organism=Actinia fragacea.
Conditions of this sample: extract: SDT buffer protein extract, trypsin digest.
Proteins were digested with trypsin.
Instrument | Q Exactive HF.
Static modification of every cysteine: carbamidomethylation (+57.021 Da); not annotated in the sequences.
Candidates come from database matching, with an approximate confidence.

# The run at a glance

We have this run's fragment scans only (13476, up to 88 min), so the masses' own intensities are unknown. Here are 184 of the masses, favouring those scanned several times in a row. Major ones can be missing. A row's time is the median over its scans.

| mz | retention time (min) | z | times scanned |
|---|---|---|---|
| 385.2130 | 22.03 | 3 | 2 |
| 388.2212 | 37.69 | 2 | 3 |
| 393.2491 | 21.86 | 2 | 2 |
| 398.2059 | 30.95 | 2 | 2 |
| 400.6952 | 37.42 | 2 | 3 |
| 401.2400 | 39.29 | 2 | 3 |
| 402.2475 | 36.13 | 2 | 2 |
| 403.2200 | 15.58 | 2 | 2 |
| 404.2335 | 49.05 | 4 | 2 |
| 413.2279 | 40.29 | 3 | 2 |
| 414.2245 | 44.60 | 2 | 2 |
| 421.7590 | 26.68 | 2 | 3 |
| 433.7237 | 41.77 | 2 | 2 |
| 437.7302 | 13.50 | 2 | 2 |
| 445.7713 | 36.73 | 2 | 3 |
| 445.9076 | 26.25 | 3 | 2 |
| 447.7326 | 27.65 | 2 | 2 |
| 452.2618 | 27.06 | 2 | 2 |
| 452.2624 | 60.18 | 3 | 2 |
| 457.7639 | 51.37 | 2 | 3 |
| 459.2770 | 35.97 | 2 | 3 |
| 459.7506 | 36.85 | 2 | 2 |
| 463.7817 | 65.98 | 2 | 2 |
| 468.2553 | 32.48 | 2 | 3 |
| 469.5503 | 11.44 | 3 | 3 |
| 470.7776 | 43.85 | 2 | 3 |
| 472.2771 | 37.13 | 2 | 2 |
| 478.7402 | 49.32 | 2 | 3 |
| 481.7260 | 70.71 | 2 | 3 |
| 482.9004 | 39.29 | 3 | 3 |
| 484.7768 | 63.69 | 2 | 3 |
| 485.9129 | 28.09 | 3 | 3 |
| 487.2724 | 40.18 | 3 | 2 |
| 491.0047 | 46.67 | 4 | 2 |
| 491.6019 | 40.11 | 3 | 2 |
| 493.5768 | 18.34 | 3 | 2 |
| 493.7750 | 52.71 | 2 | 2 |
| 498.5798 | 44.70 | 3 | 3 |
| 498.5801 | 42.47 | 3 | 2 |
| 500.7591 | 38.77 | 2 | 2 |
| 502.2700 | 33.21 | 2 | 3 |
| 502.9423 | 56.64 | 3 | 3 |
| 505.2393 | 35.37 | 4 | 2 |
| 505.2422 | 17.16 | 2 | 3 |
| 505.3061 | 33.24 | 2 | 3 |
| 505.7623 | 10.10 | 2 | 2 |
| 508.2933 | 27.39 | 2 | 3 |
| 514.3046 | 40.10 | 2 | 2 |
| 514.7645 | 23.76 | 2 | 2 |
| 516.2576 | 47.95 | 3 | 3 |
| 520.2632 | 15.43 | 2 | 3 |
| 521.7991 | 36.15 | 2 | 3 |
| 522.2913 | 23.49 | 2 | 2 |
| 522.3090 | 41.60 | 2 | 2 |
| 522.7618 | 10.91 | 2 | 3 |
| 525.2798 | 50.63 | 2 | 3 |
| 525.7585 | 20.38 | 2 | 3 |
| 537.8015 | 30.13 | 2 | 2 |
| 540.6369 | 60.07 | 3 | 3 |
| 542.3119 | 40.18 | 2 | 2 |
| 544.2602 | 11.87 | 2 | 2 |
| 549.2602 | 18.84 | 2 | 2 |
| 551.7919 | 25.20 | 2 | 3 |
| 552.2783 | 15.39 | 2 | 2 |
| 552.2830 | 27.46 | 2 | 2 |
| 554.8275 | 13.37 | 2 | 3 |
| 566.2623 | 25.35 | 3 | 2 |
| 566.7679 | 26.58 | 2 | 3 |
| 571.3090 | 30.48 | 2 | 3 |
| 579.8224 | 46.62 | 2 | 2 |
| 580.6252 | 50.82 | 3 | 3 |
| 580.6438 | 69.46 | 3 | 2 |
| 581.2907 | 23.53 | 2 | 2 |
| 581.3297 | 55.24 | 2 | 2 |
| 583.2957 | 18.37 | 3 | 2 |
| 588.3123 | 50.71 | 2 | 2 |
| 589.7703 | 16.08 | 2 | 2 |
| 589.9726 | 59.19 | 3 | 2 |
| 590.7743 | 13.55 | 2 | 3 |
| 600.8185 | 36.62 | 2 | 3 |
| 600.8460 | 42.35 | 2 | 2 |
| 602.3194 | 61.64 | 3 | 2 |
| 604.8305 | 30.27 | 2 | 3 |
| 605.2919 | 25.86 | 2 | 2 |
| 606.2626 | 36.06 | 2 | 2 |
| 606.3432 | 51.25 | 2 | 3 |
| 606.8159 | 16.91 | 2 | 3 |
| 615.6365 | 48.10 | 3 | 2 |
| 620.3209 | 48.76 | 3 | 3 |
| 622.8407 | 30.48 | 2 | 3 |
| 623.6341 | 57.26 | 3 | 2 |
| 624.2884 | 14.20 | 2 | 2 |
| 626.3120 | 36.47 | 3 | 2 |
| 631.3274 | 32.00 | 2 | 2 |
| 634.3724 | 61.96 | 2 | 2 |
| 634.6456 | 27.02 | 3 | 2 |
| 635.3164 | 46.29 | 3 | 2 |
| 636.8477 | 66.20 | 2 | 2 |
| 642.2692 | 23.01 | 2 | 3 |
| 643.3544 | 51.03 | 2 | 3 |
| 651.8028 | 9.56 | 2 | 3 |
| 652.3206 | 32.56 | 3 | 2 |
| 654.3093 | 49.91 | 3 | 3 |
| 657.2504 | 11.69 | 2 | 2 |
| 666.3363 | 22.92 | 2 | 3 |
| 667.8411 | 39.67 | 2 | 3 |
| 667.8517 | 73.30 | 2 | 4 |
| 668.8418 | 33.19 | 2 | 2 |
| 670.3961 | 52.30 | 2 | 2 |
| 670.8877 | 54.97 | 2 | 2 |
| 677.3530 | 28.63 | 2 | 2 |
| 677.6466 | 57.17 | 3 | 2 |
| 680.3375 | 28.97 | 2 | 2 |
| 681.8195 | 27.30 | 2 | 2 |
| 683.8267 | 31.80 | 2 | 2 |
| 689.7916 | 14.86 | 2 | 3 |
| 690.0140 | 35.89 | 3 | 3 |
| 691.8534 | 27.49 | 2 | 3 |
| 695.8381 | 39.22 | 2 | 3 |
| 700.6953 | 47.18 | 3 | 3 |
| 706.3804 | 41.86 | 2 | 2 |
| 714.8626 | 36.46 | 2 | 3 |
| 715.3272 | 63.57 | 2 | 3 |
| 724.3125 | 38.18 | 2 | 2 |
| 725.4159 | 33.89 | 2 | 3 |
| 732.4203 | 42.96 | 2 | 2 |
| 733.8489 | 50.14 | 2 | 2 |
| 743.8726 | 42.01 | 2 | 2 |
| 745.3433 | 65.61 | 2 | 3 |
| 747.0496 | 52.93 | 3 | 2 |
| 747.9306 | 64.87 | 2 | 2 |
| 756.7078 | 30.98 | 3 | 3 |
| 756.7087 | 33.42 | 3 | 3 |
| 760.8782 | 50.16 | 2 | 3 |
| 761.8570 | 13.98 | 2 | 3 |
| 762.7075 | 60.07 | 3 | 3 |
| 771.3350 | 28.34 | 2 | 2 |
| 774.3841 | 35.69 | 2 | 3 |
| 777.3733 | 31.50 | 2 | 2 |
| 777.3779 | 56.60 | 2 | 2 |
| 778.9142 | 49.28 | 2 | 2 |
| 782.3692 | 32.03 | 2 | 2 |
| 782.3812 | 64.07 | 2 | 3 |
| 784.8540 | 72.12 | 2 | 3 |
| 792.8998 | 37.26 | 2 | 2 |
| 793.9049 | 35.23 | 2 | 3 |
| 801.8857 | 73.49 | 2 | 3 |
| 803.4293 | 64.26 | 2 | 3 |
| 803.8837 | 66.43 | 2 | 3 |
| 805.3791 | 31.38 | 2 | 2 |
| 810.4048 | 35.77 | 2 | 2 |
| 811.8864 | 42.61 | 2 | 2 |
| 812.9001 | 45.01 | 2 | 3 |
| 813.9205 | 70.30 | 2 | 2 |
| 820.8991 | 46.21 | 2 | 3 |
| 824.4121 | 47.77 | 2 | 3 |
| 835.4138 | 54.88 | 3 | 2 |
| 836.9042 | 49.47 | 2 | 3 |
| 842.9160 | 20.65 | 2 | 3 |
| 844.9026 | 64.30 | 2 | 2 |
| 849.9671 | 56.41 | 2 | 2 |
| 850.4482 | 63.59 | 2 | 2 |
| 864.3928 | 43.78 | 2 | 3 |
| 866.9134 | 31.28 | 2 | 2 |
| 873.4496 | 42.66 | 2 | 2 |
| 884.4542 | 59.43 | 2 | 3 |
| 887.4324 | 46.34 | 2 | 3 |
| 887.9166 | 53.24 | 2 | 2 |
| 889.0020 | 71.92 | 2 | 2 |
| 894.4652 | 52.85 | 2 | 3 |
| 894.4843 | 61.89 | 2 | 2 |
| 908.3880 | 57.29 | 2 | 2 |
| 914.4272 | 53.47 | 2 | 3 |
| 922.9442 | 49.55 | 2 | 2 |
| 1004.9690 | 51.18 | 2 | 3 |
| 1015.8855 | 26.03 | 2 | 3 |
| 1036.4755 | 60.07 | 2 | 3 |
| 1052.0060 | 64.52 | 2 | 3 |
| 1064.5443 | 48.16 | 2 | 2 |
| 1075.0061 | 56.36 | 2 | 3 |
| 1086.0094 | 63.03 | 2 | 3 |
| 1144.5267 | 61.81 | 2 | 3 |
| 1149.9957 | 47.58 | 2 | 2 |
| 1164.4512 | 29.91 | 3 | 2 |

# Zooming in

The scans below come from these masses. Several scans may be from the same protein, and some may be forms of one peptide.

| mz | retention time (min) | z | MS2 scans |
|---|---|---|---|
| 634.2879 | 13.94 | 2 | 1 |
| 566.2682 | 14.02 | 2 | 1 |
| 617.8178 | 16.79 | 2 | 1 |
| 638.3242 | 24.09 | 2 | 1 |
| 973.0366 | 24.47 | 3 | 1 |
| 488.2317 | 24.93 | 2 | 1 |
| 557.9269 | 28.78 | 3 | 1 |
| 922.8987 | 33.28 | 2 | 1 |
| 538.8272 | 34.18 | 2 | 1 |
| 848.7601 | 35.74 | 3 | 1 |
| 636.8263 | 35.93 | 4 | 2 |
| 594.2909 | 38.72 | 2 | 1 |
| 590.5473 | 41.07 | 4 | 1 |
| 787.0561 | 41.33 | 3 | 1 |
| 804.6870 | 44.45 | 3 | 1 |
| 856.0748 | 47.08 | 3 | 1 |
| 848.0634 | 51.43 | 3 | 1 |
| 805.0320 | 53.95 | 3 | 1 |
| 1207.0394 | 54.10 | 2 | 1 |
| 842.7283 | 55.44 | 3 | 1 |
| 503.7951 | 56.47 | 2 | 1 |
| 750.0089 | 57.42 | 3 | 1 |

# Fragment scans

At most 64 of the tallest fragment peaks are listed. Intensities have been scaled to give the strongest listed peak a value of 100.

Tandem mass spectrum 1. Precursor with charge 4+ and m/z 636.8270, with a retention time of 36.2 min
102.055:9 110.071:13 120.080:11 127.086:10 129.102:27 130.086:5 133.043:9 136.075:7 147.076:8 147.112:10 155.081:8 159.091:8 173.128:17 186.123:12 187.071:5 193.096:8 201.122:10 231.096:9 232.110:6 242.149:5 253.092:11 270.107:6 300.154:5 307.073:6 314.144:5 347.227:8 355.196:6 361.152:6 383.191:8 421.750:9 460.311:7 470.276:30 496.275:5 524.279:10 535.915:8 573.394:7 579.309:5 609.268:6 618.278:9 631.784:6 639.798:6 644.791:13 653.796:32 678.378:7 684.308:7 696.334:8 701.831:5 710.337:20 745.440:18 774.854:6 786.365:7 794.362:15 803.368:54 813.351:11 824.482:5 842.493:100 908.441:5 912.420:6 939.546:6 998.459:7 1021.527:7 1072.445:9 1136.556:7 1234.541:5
Likeliest peptide: GKWESNTGHHTALEGPPGDILTVK [0.99]
Ions assigned:
147.112,y1
347.227,y3
460.311,y4
573.394,y5
745.440,y7
842.493,y8
421.750,y8^2
939.546,y9
470.276,y9^2
186.123,b2
803.368,b7
618.278,b11^2
653.796,b12^2
710.337,b13^2
774.854,b14^2
535.915,b15^3
129.102,y1-18
130.086,y1-17
824.482,y8-18
684.308,b6-18
609.268,b11-18^2
644.791,b12-18^2
701.831,b13-17^2
794.362,b15-18^2
127.086,int GP-28
155.081,int GP
173.128,int TV-28
187.071,int EG
201.122,int TV
270.107,int PGD
300.154,int LEG
383.191,int PGDI
496.275,int PGDIL
102.055,Imm-E
110.071,Imm-H
159.091,Imm-W

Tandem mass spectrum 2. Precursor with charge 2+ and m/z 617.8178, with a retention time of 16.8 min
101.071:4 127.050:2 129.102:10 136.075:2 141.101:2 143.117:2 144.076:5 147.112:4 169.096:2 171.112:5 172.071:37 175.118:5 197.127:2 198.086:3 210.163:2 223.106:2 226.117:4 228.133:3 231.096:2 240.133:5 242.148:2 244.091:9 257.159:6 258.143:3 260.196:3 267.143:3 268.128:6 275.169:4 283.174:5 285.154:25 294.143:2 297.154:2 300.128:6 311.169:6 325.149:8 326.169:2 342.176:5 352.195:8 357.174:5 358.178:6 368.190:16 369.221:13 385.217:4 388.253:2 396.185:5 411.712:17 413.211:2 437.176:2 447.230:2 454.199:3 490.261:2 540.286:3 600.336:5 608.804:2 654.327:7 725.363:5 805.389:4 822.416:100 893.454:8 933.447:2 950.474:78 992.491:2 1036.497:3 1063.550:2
Likeliest peptide: NGIGAPANGNPPR [0.99]
Ions assigned:
175.118,y1
369.221,y3
540.286,y5
654.327,y6
725.363,y7
822.416,y8
411.712,y8^2
893.454,y9
447.230,y9^2
950.474,y10
1063.550,y11
172.071,b2
285.154,b3
342.176,b4
413.211,b5
352.195,y3-17
805.389,y8-17
933.447,y10-17
267.143,b3-18
268.128,b3-17
325.149,b4-17
396.185,b5-17
144.076,a2
257.159,a3
385.217,a5
608.804,parent-18^2
141.101,int AP-28
143.117,int GI-28
169.096,int AP
171.112,int GI
226.117,int GAP
228.133,int GIG
240.133,int APA
242.148,int IGA
297.154,int GAPA
454.199,int PANGN

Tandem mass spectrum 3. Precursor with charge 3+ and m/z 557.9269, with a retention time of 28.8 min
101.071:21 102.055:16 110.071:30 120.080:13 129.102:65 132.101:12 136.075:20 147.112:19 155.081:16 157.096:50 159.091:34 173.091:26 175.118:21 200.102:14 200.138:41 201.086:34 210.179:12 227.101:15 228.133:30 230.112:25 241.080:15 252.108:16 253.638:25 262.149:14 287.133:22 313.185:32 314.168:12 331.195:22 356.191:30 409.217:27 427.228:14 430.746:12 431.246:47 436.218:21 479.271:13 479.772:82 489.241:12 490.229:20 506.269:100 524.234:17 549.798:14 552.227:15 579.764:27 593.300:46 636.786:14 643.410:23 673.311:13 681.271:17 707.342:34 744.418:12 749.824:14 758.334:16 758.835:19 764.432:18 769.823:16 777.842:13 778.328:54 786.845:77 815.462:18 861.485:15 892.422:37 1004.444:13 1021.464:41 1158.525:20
Likeliest peptide: VGGWNHENANSPFSR [0.99]
Ions assigned:
175.118,y1
262.149,y2
409.217,y3
506.269,y4
253.638,y4^2
593.300,y5
707.342,y6
892.422,y8
1021.464,y9
1158.525,y10
579.764,y10^2
636.786,y11^2
758.334,y13^2
786.845,y14^2
157.096,b2
489.241,y4-17
1004.444,y9-17
749.824,y13-17^2
777.842,y14-18^2
778.328,y14-17^2
129.102,a2
252.108,int NH
102.055,Imm-E
110.071,Imm-H
120.080,Imm-F
159.091,Imm-W
758.835,y13^2 iso1

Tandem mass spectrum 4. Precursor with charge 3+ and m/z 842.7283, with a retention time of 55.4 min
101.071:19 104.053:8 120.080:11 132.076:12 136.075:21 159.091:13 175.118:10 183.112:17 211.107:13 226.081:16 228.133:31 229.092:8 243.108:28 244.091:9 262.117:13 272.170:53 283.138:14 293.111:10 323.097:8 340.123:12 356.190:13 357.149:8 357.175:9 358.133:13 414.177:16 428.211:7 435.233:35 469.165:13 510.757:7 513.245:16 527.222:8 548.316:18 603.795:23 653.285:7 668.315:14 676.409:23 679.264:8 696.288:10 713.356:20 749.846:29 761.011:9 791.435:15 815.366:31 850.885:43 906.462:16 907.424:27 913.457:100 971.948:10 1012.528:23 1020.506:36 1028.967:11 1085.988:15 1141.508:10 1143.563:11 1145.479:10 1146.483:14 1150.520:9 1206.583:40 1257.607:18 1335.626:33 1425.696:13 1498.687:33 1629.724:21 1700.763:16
Likeliest peptide: INQNNELAMYEWNDDKLYPR [0.99]
Ions assigned:
175.118,y1
272.170,y2
435.233,y3
548.316,y4
676.409,y5
791.435,y6
906.462,y7
1020.506,y8
510.757,y8^2
1206.583,y9
603.795,y9^2
1335.626,y10
668.315,y10^2
1498.687,y11
749.846,y11^2
1629.724,y12
815.366,y12^2
1700.763,y13
850.885,y13^2
907.424,y14^2
971.948,y15^2
1028.967,y16^2
1085.988,y17^2
228.133,b2
356.190,b3
1141.508,y18-17^2
211.107,b2-17
696.288,b6-17
226.081,int NE-18
229.092,int NN
243.108,int NQ
244.091,int NE
293.111,int YE
340.123,int NNE-18
357.149,int NQN
357.175,int NEL
358.133,int NNE
428.211,int NELA
101.071,Imm-Q
104.053,Imm-M
136.075,Imm-Y
159.091,Imm-W

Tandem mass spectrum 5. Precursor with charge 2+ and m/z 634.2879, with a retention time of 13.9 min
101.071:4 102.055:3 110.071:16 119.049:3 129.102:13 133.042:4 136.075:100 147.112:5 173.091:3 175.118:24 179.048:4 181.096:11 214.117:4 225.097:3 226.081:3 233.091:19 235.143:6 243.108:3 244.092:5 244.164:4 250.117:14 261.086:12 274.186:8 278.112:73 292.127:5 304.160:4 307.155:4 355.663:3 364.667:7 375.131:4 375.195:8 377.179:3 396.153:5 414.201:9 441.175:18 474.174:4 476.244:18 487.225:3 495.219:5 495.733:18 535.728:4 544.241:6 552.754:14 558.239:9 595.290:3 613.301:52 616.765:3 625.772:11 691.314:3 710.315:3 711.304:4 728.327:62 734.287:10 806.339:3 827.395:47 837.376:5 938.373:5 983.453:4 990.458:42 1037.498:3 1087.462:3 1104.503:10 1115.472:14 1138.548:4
Likeliest peptide: YNYVDHTAER [0.99]
Ions assigned:
175.118,y1
304.160,y2
375.195,y3
476.244,y4
613.301,y5
307.155,y5^2
728.327,y6
364.667,y6^2
827.395,y7
414.201,y7^2
990.458,y8
495.733,y8^2
1104.503,y9
552.754,y9^2
278.112,b2
441.175,b3
595.290,y5-18
710.315,y6-18
711.304,y6-17
355.663,y6-18^2
487.225,y8-17^2
544.241,y9-17^2
261.086,b2-17
250.117,a2
625.772,parent-17^2
173.091,int TA
377.179,int NYV
102.055,Imm-E
110.071,Imm-H
136.075,Imm-Y

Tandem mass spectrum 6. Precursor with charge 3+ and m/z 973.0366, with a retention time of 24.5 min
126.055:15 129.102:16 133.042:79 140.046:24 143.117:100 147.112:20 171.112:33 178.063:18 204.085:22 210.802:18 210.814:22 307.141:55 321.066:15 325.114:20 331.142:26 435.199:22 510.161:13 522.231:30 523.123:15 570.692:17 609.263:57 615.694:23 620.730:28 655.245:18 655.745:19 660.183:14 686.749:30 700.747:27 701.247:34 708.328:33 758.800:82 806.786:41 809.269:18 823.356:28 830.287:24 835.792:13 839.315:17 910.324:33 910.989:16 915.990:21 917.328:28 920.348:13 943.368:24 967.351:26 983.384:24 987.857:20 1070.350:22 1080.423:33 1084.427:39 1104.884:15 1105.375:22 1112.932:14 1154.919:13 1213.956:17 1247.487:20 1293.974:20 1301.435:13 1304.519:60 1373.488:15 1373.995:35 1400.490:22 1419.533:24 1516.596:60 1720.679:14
Likeliest peptide: not identified

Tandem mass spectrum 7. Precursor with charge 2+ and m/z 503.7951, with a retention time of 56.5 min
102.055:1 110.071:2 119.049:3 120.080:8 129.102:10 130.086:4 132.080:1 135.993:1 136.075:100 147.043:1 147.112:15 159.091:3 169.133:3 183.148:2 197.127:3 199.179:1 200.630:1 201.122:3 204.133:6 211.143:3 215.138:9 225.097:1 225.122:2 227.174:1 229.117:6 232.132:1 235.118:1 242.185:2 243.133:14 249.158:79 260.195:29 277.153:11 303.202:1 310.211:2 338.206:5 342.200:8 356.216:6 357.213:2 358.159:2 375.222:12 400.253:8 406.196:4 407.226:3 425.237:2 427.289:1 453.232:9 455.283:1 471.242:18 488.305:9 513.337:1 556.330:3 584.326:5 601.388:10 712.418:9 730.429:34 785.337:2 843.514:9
Likeliest peptide: YIELLDIK [0.99]
Ions assigned:
147.112,y1
260.195,y2
375.222,y3
488.305,y4
601.388,y5
730.429,y6
843.514,y7
277.153,b2
406.196,b3
129.102,y1-18
130.086,y1-17
242.185,y2-18
357.213,y3-18
712.418,y6-18
249.158,a2
199.179,int LL-28
201.122,int LD-28
215.138,int IE-28
225.122,int IE-18
227.174,int LL
229.117,int LD
243.133,int IE
338.206,int IEL-18
342.200,int LLD
356.216,int IEL
455.283,int LLDI
471.242,int ELLD
102.055,Imm-E
136.075,Imm-Y

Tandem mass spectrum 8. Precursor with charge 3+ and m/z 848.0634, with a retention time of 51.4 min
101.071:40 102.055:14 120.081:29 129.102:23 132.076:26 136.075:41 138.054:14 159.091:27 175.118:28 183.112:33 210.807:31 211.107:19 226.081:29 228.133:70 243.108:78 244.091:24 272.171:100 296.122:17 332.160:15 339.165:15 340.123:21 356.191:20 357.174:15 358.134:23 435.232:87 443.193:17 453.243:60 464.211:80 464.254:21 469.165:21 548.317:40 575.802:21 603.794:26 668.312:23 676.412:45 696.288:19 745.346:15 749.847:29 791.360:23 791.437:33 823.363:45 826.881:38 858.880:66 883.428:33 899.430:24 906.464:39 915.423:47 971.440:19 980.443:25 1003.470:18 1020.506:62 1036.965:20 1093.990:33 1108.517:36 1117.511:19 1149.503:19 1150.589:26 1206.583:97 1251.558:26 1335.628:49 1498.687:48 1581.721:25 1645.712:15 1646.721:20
Compared with scan 4, this peptide measures about 16.01 Da heavier. Recurring here: scan 4's y7, y8, y9, y9^2, y10, y10^2, y11 and y11^2. Moved by the same mass, divided by the ion's charge: scan 4's y12 to 1645.712, y12^2 to 823.363, y13^2 to 858.880, y14^2 to 915.423, y16^2 to 1036.965.
Likeliest peptide: INQNNELAM(ox)YEWNDDKLYPR [0.99]
Ions assigned:
175.118,y1
272.171,y2
435.232,y3
548.317,y4
676.412,y5
791.437,y6
906.464,y7
1020.506,y8
1206.583,y9
603.794,y9^2
1335.628,y10
668.312,y10^2
1498.687,y11
749.847,y11^2
1645.712,y12
823.363,y12^2
858.880,y13^2
915.423,y14^2
1036.965,y16^2
1093.990,y17^2
228.133,b2
356.191,b3
1003.470,y8-17
1581.721,y12-64
791.360,y12-64^2
826.881,y13-64^2
883.428,y14-64^2
971.440,y15-17^2
1149.503,y18-17^2
211.107,b2-17
339.165,b3-17
696.288,b6-17
226.081,int NE-18
243.108,int NQ
244.091,int NE
332.160,int LAM(ox)
340.123,int NNE-18
357.174,int NEL
358.134,int NNE
101.071,Imm-Q
102.055,Imm-E
136.075,Imm-Y
159.091,Imm-W
1646.721,y12 iso1

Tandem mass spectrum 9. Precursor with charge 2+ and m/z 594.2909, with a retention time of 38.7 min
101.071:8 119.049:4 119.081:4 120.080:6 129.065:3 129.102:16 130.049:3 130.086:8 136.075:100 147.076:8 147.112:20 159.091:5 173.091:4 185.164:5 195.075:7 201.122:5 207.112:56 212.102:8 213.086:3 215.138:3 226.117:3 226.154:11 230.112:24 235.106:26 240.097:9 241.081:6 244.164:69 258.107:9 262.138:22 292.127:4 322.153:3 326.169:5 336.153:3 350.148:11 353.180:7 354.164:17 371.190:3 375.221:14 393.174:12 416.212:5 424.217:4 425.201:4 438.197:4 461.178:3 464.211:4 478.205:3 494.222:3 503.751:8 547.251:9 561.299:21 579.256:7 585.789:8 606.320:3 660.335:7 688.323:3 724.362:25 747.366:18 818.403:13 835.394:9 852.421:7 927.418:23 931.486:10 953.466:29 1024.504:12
Likeliest peptide: YATQYWIDK [0.99]
Ions assigned:
147.112,y1
262.138,y2
375.221,y3
561.299,y4
724.362,y5
852.421,y6
953.466,y7
1024.504,y8
235.106,b2
336.153,b3
464.211,b4
129.102,y1-18
130.086,y1-17
835.394,y6-17
503.751,y8-18^2
207.112,a2
173.091,int AT
212.102,int TQ-18
230.112,int TQ
292.127,int QY
322.153,int YW-28
350.148,int YW
393.174,int TQY
478.205,int QYW
579.256,int TQYW
101.071,Imm-Q
136.075,Imm-Y
159.091,Imm-W

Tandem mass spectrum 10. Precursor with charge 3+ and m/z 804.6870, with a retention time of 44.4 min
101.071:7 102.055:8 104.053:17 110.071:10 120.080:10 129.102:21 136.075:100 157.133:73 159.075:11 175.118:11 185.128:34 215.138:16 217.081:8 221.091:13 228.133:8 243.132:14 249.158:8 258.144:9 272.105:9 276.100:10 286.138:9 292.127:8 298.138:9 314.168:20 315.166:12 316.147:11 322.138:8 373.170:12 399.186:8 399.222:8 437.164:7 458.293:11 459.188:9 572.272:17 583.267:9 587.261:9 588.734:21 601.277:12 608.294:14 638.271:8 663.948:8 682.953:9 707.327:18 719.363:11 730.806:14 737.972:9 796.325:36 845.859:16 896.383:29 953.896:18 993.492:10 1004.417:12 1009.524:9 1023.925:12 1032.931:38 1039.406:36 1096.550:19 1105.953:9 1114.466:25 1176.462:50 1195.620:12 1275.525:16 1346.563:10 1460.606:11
Likeliest peptide: ALYGTDTVMNAVHGCDSSESAAR [0.99]
Ions assigned:
175.118,y1
707.327,y7
1039.406,y10
1176.462,y11
588.734,y11^2
1275.525,y12
638.271,y12^2
1346.563,y13
1460.606,y14
730.806,y14^2
796.325,y15^2
845.859,y16^2
896.383,y17^2
953.896,y18^2
1004.417,y19^2
1032.931,y20^2
1114.466,y21^2
185.128,b2
1023.925,y20-18^2
1105.953,y21-17^2
157.133,a2
159.075,int GT
217.081,int TD
221.091,int YG
298.138,int DTV-18
316.147,int DTV
322.138,int YGT
437.164,int YGTD
102.055,Imm-E
104.053,Imm-M
110.071,Imm-H
136.075,Imm-Y

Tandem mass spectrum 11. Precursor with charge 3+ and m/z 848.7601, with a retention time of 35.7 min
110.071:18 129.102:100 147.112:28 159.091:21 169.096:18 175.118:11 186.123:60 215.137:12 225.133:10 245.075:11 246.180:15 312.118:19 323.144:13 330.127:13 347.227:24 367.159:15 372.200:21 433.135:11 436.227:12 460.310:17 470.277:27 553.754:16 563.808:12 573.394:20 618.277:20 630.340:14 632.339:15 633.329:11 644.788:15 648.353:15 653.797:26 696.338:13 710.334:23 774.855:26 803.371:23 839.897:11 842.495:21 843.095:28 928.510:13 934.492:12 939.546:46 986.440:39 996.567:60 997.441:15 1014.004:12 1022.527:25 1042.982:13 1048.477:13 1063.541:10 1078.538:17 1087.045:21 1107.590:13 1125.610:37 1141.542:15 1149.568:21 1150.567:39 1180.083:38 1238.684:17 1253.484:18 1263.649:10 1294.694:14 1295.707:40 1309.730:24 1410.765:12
The same neutral mass as scan 1, at another charge and at about the same time. The peaks in common include that scan's b14^2, y1, y3, y4, y5, y8, y9 and y9^2.
Likeliest peptide: GKWESNTGHHTALEGPPGDILTVK [0.90]
Ions assigned:
147.112,y1
246.180,y2
347.227,y3
460.310,y4
573.394,y5
842.495,y8
939.546,y9
470.277,y9^2
996.567,y10
1125.610,y11
1238.684,y12
1309.730,y13
1410.765,y14
1022.527,y20^2
1087.045,y21^2
1180.083,y22^2
186.123,b2
372.200,b3
803.371,b7
997.441,b9
618.277,b11^2
653.797,b12^2
710.334,b13^2
774.855,b14^2
986.440,b19^2
1042.982,b20^2
129.102,y1-18
1107.590,y11-18
1014.004,y20-17^2
1078.538,y21-17^2
169.096,b2-17
644.788,b12-18^2
1141.542,b22-17^2
843.095,parent-17^3
215.137,int LT
367.159,int PPGD
110.071,Imm-H
159.091,Imm-W

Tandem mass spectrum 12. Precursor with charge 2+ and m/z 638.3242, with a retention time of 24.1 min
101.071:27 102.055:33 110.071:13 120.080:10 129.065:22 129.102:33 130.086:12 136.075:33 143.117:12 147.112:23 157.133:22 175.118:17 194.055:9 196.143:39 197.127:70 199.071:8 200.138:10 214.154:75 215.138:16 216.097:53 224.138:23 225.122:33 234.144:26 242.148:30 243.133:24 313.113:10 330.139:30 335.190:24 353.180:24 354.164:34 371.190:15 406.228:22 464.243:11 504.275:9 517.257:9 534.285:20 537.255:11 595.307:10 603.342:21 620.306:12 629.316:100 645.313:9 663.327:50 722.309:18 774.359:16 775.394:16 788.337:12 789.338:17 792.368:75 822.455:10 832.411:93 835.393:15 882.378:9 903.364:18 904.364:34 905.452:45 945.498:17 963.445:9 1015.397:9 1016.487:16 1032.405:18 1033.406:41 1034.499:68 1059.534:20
Likeliest peptide: unidentified

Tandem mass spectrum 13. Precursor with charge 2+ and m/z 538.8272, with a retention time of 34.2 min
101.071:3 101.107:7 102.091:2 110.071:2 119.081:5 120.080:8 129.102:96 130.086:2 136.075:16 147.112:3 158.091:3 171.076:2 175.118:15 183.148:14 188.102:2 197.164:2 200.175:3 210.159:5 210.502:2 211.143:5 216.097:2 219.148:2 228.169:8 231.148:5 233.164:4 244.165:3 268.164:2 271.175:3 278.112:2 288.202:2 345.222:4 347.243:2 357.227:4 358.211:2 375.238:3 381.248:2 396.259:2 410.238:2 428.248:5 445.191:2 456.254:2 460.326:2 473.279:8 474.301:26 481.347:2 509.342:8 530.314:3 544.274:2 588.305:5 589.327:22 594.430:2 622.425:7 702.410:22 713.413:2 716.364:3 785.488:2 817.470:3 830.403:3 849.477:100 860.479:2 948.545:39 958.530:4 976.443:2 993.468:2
Likeliest peptide: KVFIDSVIR [0.99]
Ions assigned:
175.118,y1
288.202,y2
474.301,y4
589.327,y5
702.410,y6
849.477,y7
948.545,y8
228.169,b2
375.238,b3
158.091,y1-17
271.175,y2-17
210.159,b2-18
211.143,b2-17
357.227,b3-18
358.211,b3-17
101.107,a1
200.175,a2
347.243,a3
530.314,parent-17^2
120.080,Imm-F
Probable co-eluting peptide: KGPLIIYNQDQGIR (3+, m/z 538.97): y3 345.222, b4 396.259, y4 473.279, b5 509.342, y5 588.305, b6 622.425, y6 716.364, b7 785.488, y7 830.403, y8 993.468

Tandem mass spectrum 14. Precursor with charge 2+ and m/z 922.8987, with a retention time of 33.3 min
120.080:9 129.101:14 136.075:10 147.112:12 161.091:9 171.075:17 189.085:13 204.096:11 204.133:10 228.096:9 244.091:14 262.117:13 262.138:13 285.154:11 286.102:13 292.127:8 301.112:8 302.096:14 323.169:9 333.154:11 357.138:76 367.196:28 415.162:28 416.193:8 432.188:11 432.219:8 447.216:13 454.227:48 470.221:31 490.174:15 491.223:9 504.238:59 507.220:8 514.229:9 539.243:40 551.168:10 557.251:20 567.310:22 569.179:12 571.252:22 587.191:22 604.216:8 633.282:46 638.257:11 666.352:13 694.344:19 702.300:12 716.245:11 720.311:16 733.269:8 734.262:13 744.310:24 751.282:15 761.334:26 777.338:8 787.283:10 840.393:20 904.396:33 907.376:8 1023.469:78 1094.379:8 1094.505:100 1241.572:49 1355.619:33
Likeliest peptide: STDGENFAVYQEGGQDK [0.99]
Ions assigned:
147.112,y1
262.138,y2
447.216,y4
504.238,y5
633.282,y6
761.334,y7
1023.469,y9
1094.505,y10
1241.572,y11
1355.619,y12
189.085,b2
490.174,b5
604.216,b6
751.282,b7
129.101,y1-18
744.310,y7-17
907.376,y8-17
539.243,y10-17^2
171.075,b2-18
286.102,b3-18
587.191,b6-17
733.269,b7-18
734.262,b7-17
161.091,a2
244.091,int EN
262.117,int NF
292.127,int YQ
301.112,int GEN
302.096,int DGE
333.154,int NFA
432.219,int NFAV
120.080,Imm-F
136.075,Imm-Y

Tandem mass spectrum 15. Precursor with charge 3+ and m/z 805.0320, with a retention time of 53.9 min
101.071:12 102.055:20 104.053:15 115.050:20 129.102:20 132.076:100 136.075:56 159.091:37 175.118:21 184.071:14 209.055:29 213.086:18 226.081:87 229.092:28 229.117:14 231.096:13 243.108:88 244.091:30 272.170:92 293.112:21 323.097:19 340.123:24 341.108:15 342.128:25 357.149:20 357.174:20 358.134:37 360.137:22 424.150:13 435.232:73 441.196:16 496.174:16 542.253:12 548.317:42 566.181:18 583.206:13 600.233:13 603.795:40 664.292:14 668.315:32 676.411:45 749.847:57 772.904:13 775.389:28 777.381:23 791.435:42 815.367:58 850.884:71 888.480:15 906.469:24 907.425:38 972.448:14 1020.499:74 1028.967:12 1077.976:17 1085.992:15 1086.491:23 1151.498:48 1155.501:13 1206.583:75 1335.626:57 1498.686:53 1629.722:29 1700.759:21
Compared with scan 4, the neutral mass is about 113.09 Da lighter. Recurring here: that scan's y11^2, y12, y12^2, y13, y13^2, y14^2, y16^2 and y17^2. Shifted by that mass: that scan's b3 to 243.108 (b2 here).
Likeliest peptide: NQNNELAMYEWNDDKLYPR [0.99]
Ions assigned:
175.118,y1
272.170,y2
435.232,y3
548.317,y4
676.411,y5
791.435,y6
906.469,y7
1020.499,y8
1206.583,y9
603.795,y9^2
1335.626,y10
668.315,y10^2
1498.686,y11
749.847,y11^2
1629.722,y12
815.367,y12^2
1700.759,y13
850.884,y13^2
907.425,y14^2
1028.967,y16^2
1085.992,y17^2
243.108,b2
357.149,b3
600.233,b5
226.081,b2-17
340.123,b3-17
583.206,b5-17
229.092,int NN
244.091,int NE
293.112,int YE
357.174,int NEL
358.134,int NNE
424.150,int MYE
101.071,Imm-Q
102.055,Imm-E
104.053,Imm-M
136.075,Imm-Y
159.091,Imm-W
1086.491,y17^2 iso1

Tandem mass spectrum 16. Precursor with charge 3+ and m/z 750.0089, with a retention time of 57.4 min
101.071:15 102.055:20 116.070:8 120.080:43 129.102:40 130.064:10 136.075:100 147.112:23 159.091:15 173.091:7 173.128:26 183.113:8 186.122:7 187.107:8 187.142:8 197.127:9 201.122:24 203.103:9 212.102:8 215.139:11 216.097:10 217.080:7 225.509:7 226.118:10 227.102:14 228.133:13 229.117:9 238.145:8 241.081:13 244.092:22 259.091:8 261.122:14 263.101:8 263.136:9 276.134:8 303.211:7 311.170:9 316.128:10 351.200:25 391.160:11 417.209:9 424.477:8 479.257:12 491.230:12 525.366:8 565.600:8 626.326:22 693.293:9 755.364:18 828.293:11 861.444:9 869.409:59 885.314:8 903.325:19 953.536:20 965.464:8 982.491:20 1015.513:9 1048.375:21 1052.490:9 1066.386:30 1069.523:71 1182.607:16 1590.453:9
Likeliest peptide: EEDKDNDGYISLNEFQGFK [0.99]
Ions assigned:
147.112,y1
351.200,y3
479.257,y4
626.326,y5
755.364,y6
869.409,y7
982.491,y8
1069.523,y9
1182.607,y10
259.091,b2
903.325,b8
1066.386,b9
129.102,y1-18
965.464,y8-17
1052.490,y9-17
241.081,b2-18
828.293,b7-18
885.314,b8-18
1048.375,b9-18
102.055,a1
173.128,int IS-28
183.113,int IS-18
201.122,int IS
216.097,int NE-28
228.133,int LN
244.092,int NE
276.134,int FQ
391.160,int NEF
101.071,Imm-Q
120.080,Imm-F
136.075,Imm-Y

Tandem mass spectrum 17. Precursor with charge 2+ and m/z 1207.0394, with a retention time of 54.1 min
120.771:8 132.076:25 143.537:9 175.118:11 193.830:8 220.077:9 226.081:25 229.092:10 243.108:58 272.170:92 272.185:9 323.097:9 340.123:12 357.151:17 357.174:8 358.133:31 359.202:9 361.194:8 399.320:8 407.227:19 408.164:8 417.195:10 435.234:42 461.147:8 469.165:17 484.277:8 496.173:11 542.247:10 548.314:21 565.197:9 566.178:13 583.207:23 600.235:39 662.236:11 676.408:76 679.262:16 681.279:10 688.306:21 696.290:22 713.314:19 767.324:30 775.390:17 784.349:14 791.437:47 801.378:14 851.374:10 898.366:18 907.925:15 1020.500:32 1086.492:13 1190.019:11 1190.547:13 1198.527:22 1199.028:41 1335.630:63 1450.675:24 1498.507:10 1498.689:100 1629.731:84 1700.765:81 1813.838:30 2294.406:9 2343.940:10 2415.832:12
Same neutral mass as scan 15, at another charge and at about the same time. Recurring here: scan 15's y4, y5, y6, y8, y10, y11, y12 and y13.
Likeliest peptide: NQNNELAMYEWNDDKLYPR [0.90]
Ions assigned:
175.118,y1
272.170,y2
435.234,y3
548.314,y4
676.408,y5
791.437,y6
1020.500,y8
1335.630,y10
1498.689,y11
1629.731,y12
1700.765,y13
1813.838,y14
243.108,b2
357.151,b3
600.235,b5
713.314,b6
784.349,b7
226.081,b2-17
340.123,b3-17
583.207,b5-17
696.290,b6-17
767.324,b7-17
898.366,b8-17
1198.527,parent-17^2
229.092,int NN
357.174,int NEL
358.133,int NNE
1199.028,parent-17^2 iso1

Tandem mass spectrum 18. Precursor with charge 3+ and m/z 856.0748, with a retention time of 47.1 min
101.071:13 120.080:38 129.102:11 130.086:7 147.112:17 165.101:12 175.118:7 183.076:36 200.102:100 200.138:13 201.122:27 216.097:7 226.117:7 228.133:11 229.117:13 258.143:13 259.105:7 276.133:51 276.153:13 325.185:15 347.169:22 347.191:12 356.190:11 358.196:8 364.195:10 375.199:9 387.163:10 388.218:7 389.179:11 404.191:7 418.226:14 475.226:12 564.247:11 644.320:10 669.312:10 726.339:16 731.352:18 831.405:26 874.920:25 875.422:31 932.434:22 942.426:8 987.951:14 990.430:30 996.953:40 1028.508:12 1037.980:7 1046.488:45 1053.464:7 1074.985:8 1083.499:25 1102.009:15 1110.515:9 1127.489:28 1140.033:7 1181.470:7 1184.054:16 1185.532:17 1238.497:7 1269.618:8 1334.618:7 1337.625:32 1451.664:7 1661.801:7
Likeliest peptide: AQFQVEDSPINPLHGSDSPEAAEK [0.99]
Ions assigned:
147.112,y1
276.153,y2
347.191,y3
418.226,y4
644.320,y6
731.352,y7
990.430,y10
1127.489,y11
564.247,y11^2
1337.625,y13
669.312,y13^2
1451.664,y14
726.339,y14^2
1661.801,y16
831.405,y16^2
874.920,y17^2
932.434,y18^2
996.953,y19^2
1046.488,y20^2
1184.054,y22^2
200.102,b2
347.169,b3
475.226,b4
1074.985,b20^2
1110.515,b21^2
129.102,y1-18
130.086,y1-17
258.143,y2-18
987.951,y19-18^2
1037.980,y20-17^2
183.076,b2-17
200.138,int QV-28
201.122,int VE-28
228.133,int QV
229.117,int VE
276.133,int QF
325.185,int PIN
375.199,int FQV
404.191,int QFQ
101.071,Imm-Q
120.080,Imm-F
875.422,y17^2 iso1

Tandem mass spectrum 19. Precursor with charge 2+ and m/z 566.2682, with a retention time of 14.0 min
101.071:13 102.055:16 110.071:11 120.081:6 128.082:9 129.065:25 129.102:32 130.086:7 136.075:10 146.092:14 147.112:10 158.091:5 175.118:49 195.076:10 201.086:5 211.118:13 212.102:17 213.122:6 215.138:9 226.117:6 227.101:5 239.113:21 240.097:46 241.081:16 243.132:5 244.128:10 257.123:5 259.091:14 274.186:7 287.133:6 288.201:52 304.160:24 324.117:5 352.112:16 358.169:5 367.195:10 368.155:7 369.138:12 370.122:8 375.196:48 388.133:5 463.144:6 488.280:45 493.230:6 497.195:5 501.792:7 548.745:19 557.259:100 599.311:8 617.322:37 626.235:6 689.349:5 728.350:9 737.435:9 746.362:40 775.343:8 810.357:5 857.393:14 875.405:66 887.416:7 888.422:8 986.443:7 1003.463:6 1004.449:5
Likeliest peptide: QQEEELAER [0.99]
Ions assigned:
175.118,y1
304.160,y2
375.196,y3
488.280,y4
617.322,y5
746.362,y6
875.405,y7
1003.463,y8
257.123,b2
158.091,y1-17
287.133,y2-17
599.311,y5-18
728.350,y6-18
857.393,y7-18
986.443,y8-17
493.230,y8-18^2
239.113,b2-18
240.097,b2-17
368.155,b3-18
369.138,b3-17
497.195,b4-18
626.235,b5-18
810.357,b7-18
101.071,a1
358.169,a3
557.259,parent-18^2
201.086,int AE
215.138,int EL-28
241.081,int EE-18
243.132,int EL
259.091,int EE
370.122,int EEE-18
388.133,int EEE
102.055,Imm-E

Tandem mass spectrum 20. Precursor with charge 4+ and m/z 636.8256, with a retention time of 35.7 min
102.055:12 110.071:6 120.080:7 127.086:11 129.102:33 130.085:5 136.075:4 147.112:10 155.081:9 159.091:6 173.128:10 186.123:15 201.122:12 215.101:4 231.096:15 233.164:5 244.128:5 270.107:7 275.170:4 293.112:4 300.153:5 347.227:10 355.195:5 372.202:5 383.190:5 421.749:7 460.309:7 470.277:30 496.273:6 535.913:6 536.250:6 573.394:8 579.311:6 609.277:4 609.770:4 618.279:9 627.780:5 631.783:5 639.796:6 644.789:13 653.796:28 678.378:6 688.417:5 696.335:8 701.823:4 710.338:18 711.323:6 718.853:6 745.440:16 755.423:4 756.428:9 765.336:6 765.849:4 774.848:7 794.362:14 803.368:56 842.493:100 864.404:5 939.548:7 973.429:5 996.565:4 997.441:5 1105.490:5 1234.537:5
Same precursor as scan 1. Recurring here: that scan's y3, y4, y5, y7, y8, y8^2, y9 and y9^2.
Likeliest peptide: GKWESNTGHHTALEGPPGDILTVK [0.99]
Ions assigned:
147.112,y1
347.227,y3
460.309,y4
573.394,y5
688.417,y6
745.440,y7
842.493,y8
421.749,y8^2
939.548,y9
470.277,y9^2
996.565,y10
186.123,b2
372.202,b3
803.368,b7
997.441,b9
618.279,b11^2
653.796,b12^2
710.338,b13^2
774.848,b14^2
535.913,b15^3
129.102,y1-18
130.085,y1-17
609.277,b11-18^2
609.770,b11-17^2
644.789,b12-18^2
701.823,b13-17^2
765.849,b14-18^2
794.362,b15-18^2
127.086,int GP-28
155.081,int GP
173.128,int TV-28
201.122,int TV
270.107,int PGD
300.153,int LEG
383.190,int PGDI
496.273,int PGDIL
102.055,Imm-E
110.071,Imm-H
159.091,Imm-W
536.250,b15^3 iso1

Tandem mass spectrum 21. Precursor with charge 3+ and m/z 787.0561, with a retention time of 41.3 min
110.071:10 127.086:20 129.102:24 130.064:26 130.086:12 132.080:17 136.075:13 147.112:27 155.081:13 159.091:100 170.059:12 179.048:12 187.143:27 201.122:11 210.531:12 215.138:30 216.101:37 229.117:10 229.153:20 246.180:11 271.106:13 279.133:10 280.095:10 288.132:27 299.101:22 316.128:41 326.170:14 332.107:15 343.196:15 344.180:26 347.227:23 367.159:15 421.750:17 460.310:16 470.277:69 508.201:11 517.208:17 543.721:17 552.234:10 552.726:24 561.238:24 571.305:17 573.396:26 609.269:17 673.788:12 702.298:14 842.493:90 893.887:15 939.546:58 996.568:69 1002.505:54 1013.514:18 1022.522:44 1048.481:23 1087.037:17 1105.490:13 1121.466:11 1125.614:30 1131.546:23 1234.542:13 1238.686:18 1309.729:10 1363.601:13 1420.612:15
Relative to scan 11, the neutral mass is about 185.11 Da lighter. The peaks in common include scan 11's y9, y9^2, y10, y11, y12, y13, y20^2 and y21^2. Shifted by that mass, divided by the ion's charge: scan 11's b12^2 to 561.238 (b10^2 here), b19^2 to 893.887 (b17^2 here).
Likeliest peptide: WESNTGHHTALEGPPGDILTVK [0.90]
Ions assigned:
147.112,y1
246.180,y2
347.227,y3
460.310,y4
573.396,y5
842.493,y8
421.750,y8^2
939.546,y9
470.277,y9^2
996.568,y10
1125.614,y11
1238.686,y12
1309.729,y13
1022.522,y20^2
1087.037,y21^2
316.128,b2
1121.466,b10
561.238,b10^2
1234.542,b11
1363.601,b12
1420.612,b13
893.887,b17^2
129.102,y1-18
130.086,y1-17
229.153,y2-17
1013.514,y20-18^2
552.234,b10-18^2
552.726,b10-17^2
609.269,b11-17^2
673.788,b12-17^2
702.298,b13-17^2
1048.481,b20-18^2
288.132,a2
127.086,int GP-28
155.081,int GP
187.143,int LT-28
201.122,int TV
215.138,int LT
229.117,int DI
367.159,int PPGD
110.071,Imm-H
159.091,Imm-W

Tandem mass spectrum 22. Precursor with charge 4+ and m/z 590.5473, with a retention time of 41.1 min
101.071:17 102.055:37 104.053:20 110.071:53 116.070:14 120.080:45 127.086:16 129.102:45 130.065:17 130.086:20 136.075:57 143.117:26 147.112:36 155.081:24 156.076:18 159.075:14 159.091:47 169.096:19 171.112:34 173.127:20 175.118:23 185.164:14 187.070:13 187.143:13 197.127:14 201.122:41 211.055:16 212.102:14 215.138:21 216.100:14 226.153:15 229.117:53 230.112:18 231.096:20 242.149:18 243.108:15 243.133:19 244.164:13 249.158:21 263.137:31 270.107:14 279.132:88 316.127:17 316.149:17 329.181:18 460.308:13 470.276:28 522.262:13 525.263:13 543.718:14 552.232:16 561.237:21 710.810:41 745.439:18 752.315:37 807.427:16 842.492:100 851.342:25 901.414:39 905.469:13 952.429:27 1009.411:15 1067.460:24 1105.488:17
The same neutral mass as scan 21, at another charge and at about the same time. Shared peaks include scan 21's b2, b10^2, y1, y4, y8 and y9^2.
Likeliest peptide: WESNTGHHTALEGPPGDILTVK [0.90]
Ions assigned:
147.112,y1
460.308,y4
745.439,y7
842.492,y8
470.276,y9^2
316.127,b2
561.237,b10^2
710.810,b13^2
129.102,y1-18
130.086,y1-17
552.232,b10-18^2
270.107,int PGD
102.055,Imm-E
110.071,Imm-H
159.091,Imm-W

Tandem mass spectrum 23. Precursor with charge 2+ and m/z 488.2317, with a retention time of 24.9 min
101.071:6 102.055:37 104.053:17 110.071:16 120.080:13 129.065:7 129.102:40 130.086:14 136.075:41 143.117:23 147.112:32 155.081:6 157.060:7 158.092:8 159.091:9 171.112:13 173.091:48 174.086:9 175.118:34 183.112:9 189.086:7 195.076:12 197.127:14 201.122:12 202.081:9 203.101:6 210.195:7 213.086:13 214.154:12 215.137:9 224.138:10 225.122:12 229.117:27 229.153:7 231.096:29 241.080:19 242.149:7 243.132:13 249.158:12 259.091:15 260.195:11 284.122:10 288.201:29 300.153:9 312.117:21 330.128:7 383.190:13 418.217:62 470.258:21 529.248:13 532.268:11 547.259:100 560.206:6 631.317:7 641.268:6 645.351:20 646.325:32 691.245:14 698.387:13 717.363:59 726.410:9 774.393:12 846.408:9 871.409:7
Likeliest peptide: EEAVEGWR [0.99]
Ions assigned:
175.118,y1
418.217,y3
547.259,y4
646.325,y5
717.363,y6
846.408,y7
259.091,b2
330.128,b3
158.092,y1-17
529.248,y4-18
241.080,b2-18
312.117,b3-18
102.055,a1
231.096,a2
300.153,int EAV
159.091,Imm-W

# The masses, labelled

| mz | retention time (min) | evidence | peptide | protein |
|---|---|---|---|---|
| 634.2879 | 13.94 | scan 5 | YNYVDHTAER | Uncharacterized protein LOC116304714 (A0A6P8ITV1) |
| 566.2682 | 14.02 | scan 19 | QQEEELAER | Uncharacterized protein LOC116304714 (A0A6P8ITV1) |
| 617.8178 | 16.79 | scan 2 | NGIGAPANGNPPR | Chitinase-3-like protein 1 (A0A6P8H3L0) |
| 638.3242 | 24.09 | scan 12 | unknown | - |
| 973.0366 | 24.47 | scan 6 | unknown | - |
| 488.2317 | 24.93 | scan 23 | EEAVEGWR | guanylate kinase (A0A6P8H575) |
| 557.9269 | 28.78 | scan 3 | VGGWNHENANSPFSR | Chitinase-3-like protein 1 (A0A6P8H3L0) |
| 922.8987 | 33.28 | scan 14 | STDGENFAVYQEGGQDK | guanylate kinase (A0A6P8H575) |
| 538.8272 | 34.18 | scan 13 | KVFIDSVIR | Chitinase-3-like protein 1 (A0A6P8H3L0) |
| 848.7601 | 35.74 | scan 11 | GKWESNTGHHTALEGPPGDILTVK | Chitinase-3-like protein 1 (A0A6P8H3L0) |
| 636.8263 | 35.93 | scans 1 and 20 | GKWESNTGHHTALEGPPGDILTVK | Chitinase-3-like protein 1 (A0A6P8H3L0) |
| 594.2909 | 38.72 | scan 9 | YATQYWIDK | Chitinase-3-like protein 1 (A0A6P8H3L0) |
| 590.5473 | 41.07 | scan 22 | WESNTGHHTALEGPPGDILTVK | Chitinase-3-like protein 1 (A0A6P8H3L0) |
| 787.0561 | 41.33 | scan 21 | WESNTGHHTALEGPPGDILTVK | Chitinase-3-like protein 1 (A0A6P8H3L0) |
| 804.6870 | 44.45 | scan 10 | ALYGTDTVMNAVHGCDSSESAAR | guanylate kinase (A0A6P8H575) |
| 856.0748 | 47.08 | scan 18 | AQFQVEDSPINPLHGSDSPEAAEK | guanylate kinase (A0A6P8H575) |
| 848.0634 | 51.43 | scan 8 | INQNNELAM(ox)YEWNDDKLYPR | Chitinase-3-like protein 1 (A0A6P8H3L0) |
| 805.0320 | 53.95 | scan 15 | NQNNELAMYEWNDDKLYPR | Chitinase-3-like protein 1 (A0A6P8H3L0) |
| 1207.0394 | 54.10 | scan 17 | NQNNELAMYEWNDDKLYPR | Chitinase-3-like protein 1 (A0A6P8H3L0) |
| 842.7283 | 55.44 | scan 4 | INQNNELAMYEWNDDKLYPR | Chitinase-3-like protein 1 (A0A6P8H3L0) |
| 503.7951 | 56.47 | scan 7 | YIELLDIK | peptidylprolyl isomerase (A0A6P8J857) |
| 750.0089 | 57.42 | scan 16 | EEDKDNDGYISLNEFQGFK | peptidylprolyl isomerase (A0A6P8J857) |

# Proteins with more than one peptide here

- Scans 1, 2, 3, 4, 8, 9, 11, 13, 15, 17, 20, 21 and 22: 8 peptides of Chitinase-3-like protein 1 (LOC116288313, A0A6P8H3L0, Actinia tenebrosa). These scans cover residues 58-77, 94-108, 117-125, 217-249 and 275-287 of its 471 residues.
- Scans 5 and 19: 2 peptides of Uncharacterized protein LOC116304714 (LOC116304714, A0A6P8ITV1, Actinia tenebrosa). These scans cover residues 12-21 and 67-75 of its 453 residues.
- Scans 7 and 16: 2 peptides of peptidylprolyl isomerase (LOC116307798, A0A6P8J857, Actinia tenebrosa). These scans cover residues 131-138 and 191-209 of its 213 residues.
- Scans 10, 14, 18 and 23: 4 peptides of guanylate kinase (LOC116288068, A0A6P8H575, Actinia tenebrosa). These scans cover residues 335-357, 456-463, 493-516 and 926-942 of its 1359 residues.